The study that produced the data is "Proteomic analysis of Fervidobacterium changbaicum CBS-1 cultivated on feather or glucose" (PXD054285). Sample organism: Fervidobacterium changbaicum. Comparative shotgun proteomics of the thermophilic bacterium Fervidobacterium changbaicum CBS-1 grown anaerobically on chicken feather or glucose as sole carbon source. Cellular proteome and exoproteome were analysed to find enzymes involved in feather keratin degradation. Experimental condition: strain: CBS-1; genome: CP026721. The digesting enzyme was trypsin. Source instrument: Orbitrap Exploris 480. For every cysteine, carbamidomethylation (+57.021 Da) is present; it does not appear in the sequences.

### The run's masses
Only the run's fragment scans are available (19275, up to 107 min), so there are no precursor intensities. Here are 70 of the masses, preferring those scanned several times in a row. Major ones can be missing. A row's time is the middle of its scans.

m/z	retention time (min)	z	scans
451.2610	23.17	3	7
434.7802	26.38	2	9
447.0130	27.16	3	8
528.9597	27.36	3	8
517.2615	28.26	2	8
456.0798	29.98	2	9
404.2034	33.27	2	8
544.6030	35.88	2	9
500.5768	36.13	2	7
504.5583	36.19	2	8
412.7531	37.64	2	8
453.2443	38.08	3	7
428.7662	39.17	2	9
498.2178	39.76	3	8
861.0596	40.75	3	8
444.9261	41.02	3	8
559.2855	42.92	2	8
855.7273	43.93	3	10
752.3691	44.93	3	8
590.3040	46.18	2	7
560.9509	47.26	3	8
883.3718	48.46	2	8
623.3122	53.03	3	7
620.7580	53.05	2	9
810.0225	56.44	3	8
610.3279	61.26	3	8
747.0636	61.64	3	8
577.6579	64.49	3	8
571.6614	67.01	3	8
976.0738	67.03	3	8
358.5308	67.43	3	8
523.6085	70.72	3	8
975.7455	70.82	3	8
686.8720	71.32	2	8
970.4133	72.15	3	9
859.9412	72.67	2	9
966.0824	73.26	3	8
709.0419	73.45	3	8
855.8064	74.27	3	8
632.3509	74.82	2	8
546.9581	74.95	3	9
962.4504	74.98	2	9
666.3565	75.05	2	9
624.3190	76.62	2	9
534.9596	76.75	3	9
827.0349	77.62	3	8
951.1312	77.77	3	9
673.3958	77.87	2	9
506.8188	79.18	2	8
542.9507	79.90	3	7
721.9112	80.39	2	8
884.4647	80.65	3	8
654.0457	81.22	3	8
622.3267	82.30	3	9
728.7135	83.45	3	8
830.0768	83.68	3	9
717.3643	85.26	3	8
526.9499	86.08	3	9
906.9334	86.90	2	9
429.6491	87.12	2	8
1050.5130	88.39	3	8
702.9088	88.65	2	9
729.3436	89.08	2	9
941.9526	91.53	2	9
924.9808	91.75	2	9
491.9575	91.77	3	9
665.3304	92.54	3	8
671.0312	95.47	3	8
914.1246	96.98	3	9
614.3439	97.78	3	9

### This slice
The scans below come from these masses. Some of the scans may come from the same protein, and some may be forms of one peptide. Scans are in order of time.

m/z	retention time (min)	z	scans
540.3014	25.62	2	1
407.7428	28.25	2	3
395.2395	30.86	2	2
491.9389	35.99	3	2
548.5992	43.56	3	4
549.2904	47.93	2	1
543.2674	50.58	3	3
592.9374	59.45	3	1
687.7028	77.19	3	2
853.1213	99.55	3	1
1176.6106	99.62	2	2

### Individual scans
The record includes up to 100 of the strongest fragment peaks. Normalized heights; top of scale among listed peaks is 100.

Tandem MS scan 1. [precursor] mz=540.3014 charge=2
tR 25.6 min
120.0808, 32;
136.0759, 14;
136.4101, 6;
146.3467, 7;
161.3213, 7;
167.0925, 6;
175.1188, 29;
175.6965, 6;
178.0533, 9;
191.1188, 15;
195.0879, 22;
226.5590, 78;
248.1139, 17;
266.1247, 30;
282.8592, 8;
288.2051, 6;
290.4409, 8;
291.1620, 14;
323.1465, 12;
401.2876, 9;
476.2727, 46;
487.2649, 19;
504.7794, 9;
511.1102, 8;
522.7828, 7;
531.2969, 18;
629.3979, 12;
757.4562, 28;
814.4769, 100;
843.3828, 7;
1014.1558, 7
Peak annotations: 175.1188 = y1, 288.2051 = y2, 401.2876 = y3, 629.3979 = y5, 757.4562 = y6, 814.4769 = y7, 476.2727 = y8++, 504.7794 = y9++, 266.1247 = b3, 323.1465 = b4, 248.1139 = b3-H2O, 531.2969 = p-H2O++, 167.0925 = internal GH-CO, 195.0879 = internal GH
Sequence: AGHGQEVLIR
Confidence in the match: 0.99

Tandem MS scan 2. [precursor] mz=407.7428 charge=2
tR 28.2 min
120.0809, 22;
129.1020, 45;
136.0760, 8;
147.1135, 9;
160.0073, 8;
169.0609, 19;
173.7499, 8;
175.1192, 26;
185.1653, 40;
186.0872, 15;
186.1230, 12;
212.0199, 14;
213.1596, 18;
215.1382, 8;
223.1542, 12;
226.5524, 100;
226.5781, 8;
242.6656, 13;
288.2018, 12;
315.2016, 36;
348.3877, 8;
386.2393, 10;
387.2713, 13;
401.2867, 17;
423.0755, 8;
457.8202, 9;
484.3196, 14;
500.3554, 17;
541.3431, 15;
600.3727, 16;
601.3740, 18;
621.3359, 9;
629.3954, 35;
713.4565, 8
Against scan 1, the neutral mass is about 265.12 Da lighter. The peaks in common include that scan's y1, y2, y3 and y5.
Peak annotations: 175.1192 = y1, 288.2018 = y2, 401.2867 = y3, 500.3554 = y4, 629.3954 = y5, 315.2016 = y5++, 186.0872 = b2, 169.0609 = b2-NH3
Sequence: GQEVLIR
Confidence in the match: 0.98

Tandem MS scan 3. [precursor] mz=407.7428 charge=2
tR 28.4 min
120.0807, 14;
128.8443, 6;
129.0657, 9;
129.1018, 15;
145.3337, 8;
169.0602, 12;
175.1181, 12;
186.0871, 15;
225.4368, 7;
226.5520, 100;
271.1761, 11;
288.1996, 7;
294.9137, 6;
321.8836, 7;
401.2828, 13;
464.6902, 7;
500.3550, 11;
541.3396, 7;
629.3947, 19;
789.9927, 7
Same precursor as scan 2 and at about the same time. Shared peaks include that scan's b2, y1, y2, y3, y4 and y5.
Peak annotations: 175.1181 = y1, 288.1996 = y2, 401.2828 = y3, 500.3550 = y4, 629.3947 = y5, 186.0871 = b2, 271.1761 = y2-NH3, 169.0602 = b2-NH3
Sequence: GQEVLIR
Confidence in the match: 0.99

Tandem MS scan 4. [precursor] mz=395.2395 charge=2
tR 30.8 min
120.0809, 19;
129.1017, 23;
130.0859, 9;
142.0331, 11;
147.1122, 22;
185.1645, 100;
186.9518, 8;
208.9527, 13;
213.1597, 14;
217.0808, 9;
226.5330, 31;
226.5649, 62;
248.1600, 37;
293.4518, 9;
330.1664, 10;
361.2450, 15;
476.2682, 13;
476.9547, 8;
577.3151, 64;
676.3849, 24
Peak annotations: 147.1122 = y1, 248.1600 = y2, 361.2450 = y3, 476.2682 = y4, 577.3151 = y5, 676.3849 = y6, 213.1597 = b2, 129.1017 = y1-H2O, 130.0859 = y1-NH3, 185.1645 = a2, 217.0808 = internal TD, 330.1664 = internal TDL
Sequence: LVTDLTK
Confidence in the match: 0.95

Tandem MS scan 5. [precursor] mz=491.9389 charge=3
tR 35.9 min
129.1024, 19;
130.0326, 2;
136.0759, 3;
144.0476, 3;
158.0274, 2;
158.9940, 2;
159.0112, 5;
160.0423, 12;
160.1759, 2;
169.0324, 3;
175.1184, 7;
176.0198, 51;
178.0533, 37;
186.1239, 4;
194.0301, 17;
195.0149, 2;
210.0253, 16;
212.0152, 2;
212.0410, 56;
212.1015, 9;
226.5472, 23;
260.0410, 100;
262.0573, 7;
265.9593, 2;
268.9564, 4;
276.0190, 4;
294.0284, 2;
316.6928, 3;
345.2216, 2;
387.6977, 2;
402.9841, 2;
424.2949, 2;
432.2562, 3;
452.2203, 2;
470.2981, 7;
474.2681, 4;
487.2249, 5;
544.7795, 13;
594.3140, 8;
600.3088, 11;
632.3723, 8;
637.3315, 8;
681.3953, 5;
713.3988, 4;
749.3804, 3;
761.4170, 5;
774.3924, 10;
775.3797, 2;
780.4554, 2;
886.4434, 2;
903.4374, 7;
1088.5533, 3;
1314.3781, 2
Peak annotations: 175.1184 = y1, 432.2562 = y3, 632.3723 = y5, 316.6928 = y5++, 761.4170 = y6, 487.2249 = b4, 600.3088 = b5, 713.3988 = b6
Sequence: NRESILESLKER
Confidence in the match: 0.90

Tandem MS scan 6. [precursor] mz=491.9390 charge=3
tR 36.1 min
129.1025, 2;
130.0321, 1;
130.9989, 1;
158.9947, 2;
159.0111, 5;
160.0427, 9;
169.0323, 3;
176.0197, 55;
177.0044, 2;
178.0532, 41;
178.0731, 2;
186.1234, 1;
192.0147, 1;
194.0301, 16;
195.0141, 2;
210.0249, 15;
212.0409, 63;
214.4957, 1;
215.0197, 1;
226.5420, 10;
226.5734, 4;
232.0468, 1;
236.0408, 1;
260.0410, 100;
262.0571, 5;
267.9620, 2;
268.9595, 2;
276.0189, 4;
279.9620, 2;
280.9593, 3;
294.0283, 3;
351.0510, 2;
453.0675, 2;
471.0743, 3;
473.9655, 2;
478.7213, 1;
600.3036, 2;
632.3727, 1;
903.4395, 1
Peak annotations: 632.3727 = y5, 600.3036 = b5
Sequence: NRESILESLKER
Confidence in the match: 0.60
Also possible: something unlisted, 0.40

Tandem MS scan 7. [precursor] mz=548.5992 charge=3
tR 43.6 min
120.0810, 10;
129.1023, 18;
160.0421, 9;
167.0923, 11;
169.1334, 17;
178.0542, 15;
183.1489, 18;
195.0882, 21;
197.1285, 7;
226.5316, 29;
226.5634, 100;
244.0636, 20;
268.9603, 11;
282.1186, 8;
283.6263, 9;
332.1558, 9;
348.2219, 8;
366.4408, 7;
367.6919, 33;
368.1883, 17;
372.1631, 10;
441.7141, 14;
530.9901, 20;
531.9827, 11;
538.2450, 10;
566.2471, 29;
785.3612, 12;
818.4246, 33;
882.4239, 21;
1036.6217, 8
Peak annotations: 785.3612 = y6, 882.4239 = y7, 441.7141 = y7++, 195.0882 = b2, 282.1186 = b3, 566.2471 = b5, 283.6263 = b5++, 332.1558 = b6++, 129.1023 = y1-H2O, 818.4246 = y7-CH4SO, 167.0923 = a2, 120.0810 = imm F
Sequence: GHSFHPVPIM[Oxidation]FCAK
Confidence in the match: 0.90

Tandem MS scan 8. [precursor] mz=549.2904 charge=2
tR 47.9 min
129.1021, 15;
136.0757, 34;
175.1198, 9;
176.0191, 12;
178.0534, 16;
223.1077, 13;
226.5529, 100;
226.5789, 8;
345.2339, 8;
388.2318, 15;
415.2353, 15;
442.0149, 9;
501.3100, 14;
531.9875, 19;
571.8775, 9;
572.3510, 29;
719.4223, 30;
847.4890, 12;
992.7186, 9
Peak annotations: 175.1198 = y1, 388.2318 = y4, 501.3100 = y5, 572.3510 = y6, 719.4223 = y7, 847.4890 = y8, 223.1077 = a2, 136.0757 = imm Y
Sequence: YSQFALAAAR
Confidence in the match: 0.99

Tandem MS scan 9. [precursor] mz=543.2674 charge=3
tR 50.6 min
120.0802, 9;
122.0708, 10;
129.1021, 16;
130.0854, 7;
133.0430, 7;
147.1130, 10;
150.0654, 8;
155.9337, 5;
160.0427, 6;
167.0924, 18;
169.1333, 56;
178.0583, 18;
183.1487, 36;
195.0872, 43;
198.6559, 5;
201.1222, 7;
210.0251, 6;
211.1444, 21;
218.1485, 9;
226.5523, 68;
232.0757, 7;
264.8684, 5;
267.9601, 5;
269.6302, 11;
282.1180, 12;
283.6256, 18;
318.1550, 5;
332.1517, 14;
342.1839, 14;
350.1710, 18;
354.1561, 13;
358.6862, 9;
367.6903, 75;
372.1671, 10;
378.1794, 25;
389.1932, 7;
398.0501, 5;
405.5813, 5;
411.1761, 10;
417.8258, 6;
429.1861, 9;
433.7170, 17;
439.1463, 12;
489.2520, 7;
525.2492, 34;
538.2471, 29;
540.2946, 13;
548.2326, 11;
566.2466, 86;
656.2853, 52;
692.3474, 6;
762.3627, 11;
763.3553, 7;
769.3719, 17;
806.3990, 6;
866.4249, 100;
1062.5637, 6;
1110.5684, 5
Relative to scan 7, this peptide measures about 16.00 Da lighter. The peaks in common include scan 7's b2, b3, b5, b5++ and b6++. Moved by the same mass, divided by the ion's charge: that scan's y6 to 769.3719, y7 to 866.4249, y7++ to 433.7170.
Peak annotations: 147.1130 = y1, 218.1485 = y2, 378.1794 = y3, 525.2492 = y4, 656.2853 = y5, 769.3719 = y6, 866.4249 = y7, 433.7170 = y7++, 1062.5637 = y9, 195.0872 = b2, 282.1180 = b3, 429.1861 = b4, 566.2466 = b5, 283.6256 = b5++, 332.1517 = b6++, 762.3627 = b7, 129.1021 = y1-H2O, 130.0854 = y1-NH3, 201.1222 = y2-NH3, 411.1761 = b4-H2O, 548.2326 = b5-H2O, 167.0924 = a2, 538.2471 = a5, 183.1487 = internal PI-CO, 211.1444 = internal PI, 232.0757 = internal CA, 342.1839 = internal PIM, 354.1561 = internal HSF-H2O, 372.1671 = internal HSF, 439.1463 = internal MFC, 489.2520 = internal PIMF, 120.0802 = imm F, 133.0430 = imm C(cam)
Sequence: GHSFHPVPIMFCAK
Confidence in the match: 0.99

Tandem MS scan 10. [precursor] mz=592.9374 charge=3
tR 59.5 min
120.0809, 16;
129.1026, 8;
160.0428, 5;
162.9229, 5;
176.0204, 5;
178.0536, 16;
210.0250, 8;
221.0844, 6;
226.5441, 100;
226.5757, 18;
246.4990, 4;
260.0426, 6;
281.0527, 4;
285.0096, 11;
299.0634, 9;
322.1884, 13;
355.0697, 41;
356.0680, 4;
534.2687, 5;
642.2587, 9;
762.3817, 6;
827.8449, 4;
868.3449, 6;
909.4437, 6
Peak annotations: 322.1884 = y2, 534.2687 = y4, 762.3817 = y6, 909.4437 = y7, 642.2587 = b5, 868.3449 = b7, 120.0809 = imm F
Sequence: HFQDNPEFVEPDFR
Confidence in the match: 0.90

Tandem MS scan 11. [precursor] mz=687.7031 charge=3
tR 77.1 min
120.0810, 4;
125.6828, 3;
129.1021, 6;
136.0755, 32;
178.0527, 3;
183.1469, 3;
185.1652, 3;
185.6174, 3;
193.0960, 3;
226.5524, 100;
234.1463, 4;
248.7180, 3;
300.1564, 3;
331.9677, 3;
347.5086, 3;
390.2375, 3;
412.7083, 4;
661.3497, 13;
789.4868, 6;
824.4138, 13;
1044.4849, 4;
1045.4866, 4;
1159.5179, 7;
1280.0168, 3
Peak annotations: 234.1463 = y2, 661.3497 = y6, 824.4138 = y7, 412.7083 = y7++, 1044.4849 = y9, 1159.5179 = y10, 789.4868 = b7, 129.1021 = y1-H2O, 300.1564 = internal ALD, 390.2375 = internal IYL, 136.0755 = imm Y, 1045.4866 = y9 M+1
Sequence: TKIYLVALDGYYGQELSK
Confidence in the match: 0.90

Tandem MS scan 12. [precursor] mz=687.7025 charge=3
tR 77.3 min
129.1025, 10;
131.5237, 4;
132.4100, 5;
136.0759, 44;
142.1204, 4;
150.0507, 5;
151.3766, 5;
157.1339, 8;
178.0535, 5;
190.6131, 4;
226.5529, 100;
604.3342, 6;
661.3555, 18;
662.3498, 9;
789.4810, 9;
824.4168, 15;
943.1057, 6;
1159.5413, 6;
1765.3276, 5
The same precursor as scan 11 and at about the same time. Recurring here: scan 11's b7, y6, y7 and y10.
Peak annotations: 604.3342 = y5, 661.3555 = y6, 824.4168 = y7, 1159.5413 = y10, 789.4810 = b7, 129.1025 = y1-H2O, 136.0759 = imm Y
Sequence: TKIYLVALDGYYGQELSK
Confidence in the match: 0.90

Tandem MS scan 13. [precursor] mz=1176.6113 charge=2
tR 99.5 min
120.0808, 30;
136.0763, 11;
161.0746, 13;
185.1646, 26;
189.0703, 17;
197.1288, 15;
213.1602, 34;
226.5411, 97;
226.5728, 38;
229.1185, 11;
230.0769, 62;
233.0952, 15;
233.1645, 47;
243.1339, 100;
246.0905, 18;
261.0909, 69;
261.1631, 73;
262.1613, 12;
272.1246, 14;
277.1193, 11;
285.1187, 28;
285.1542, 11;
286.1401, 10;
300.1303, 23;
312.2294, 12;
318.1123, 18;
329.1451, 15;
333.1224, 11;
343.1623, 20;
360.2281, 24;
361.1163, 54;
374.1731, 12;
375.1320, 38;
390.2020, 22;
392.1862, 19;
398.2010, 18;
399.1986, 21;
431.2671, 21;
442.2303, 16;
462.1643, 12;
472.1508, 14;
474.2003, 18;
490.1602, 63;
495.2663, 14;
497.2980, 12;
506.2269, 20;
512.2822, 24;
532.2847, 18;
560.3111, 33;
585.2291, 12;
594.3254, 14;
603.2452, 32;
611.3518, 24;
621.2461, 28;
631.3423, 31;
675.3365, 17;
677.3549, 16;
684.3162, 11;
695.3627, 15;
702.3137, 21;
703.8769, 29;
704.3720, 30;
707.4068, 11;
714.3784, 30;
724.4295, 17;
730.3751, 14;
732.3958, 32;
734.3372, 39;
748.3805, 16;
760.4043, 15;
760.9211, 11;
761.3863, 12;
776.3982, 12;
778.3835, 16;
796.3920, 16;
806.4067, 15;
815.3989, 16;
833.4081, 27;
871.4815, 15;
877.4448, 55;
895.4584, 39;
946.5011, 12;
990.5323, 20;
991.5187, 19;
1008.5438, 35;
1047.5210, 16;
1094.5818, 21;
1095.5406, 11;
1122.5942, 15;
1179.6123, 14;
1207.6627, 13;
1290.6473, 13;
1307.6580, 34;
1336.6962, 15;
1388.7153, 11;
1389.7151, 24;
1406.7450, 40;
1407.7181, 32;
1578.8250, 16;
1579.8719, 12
Peak annotations: 392.1862 = y3, 506.2269 = y5, 621.2461 = y6, 734.3372 = y7, 833.4081 = y8, 946.5011 = y9, 261.1631 = b2, 360.2281 = b3, 431.2671 = b4, 560.3111 = b5, 631.3423 = b6, 732.3958 = b7, 895.4584 = b8, 1008.5438 = b9, 1122.5942 = b10, 1179.6123 = b11, 1307.6580 = b12, 1406.7450 = b13, 243.1339 = y2-H2O, 374.1731 = y3-H2O, 603.2452 = y6-H2O, 815.3989 = y8-H2O, 714.3784 = b7-H2O, 877.4448 = b8-H2O, 990.5323 = b9-H2O, 1290.6473 = b12-NH3, 1388.7153 = b13-H2O, 1389.7151 = b13-NH3, 233.1645 = a2, 230.0769 = internal DGG, 246.0905 = internal GGM, 272.1246 = internal AEA, 285.1542 = internal ING, 286.1401 = internal IDG, 300.1303 = internal NGQ, 312.2294 = internal VIV, 318.1123 = internal GME, 343.1623 = internal IDGG, 361.1163 = internal DGGM, 375.1320 = internal GGME, 399.1986 = internal NGQV, 120.0808 = imm F, 136.0763 = imm Y
Sequence: FLVAEATYINGQVIVIDGGMEL
Confidence in the match: 0.99

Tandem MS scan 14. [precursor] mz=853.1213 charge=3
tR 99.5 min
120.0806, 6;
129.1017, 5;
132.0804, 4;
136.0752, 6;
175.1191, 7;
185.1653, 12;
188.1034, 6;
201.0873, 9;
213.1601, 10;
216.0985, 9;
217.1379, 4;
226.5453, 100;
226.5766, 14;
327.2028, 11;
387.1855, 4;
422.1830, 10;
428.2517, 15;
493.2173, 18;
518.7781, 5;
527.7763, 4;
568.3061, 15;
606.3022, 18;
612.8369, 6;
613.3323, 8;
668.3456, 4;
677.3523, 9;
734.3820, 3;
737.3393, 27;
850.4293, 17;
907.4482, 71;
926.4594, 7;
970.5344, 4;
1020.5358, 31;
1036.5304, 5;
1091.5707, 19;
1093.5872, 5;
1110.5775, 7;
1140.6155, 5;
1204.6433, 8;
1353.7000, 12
Peak annotations: 175.1191 = y1, 422.1830 = y3, 493.2173 = y4, 606.3022 = y5, 737.3393 = y6, 850.4293 = y7, 907.4482 = y8, 1020.5358 = y9, 1091.5707 = y10, 1204.6433 = y11, 213.1601 = b2, 327.2028 = b3, 428.2517 = b4, 1353.7000 = b14, 185.1653 = a2, 188.1034 = internal NT-CO, 201.0873 = internal AE, 216.0985 = internal NT, 387.1855 = internal SVAE
Sequence: VINTPGANSISVAELAIGLMIACSR
Confidence in the match: 0.99

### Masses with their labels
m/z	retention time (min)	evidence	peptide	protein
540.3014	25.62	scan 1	AGHGQEVLIR	MB of Equus caballus, a contaminant
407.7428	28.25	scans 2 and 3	GQEVLIR	MB of Equus caballus, a contaminant
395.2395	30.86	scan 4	LVTDLTK	ALB of Homo sapiens, a contaminant
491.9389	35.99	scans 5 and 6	NRESILESLKER	-
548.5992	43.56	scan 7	GHSFHPVPIM[Oxidation]FCAK	apgM
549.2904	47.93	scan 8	YSQFALAAAR	-
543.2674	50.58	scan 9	GHSFHPVPIMFCAK	apgM
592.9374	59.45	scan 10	HFQDNPEFVEPDFR	-
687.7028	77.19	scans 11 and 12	TKIYLVALDGYYGQELSK	-
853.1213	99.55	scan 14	VINTPGANSISVAELAIGLMIACSR	-
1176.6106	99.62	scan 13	FLVAEATYINGQVIVIDGGMEL	-

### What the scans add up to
- Scans 1, 2 and 3: 2 peptides of Myoglobin (MB, P68082, Equus caballus), a common contaminant. These scans cover residues 23-32 of its 154 residues.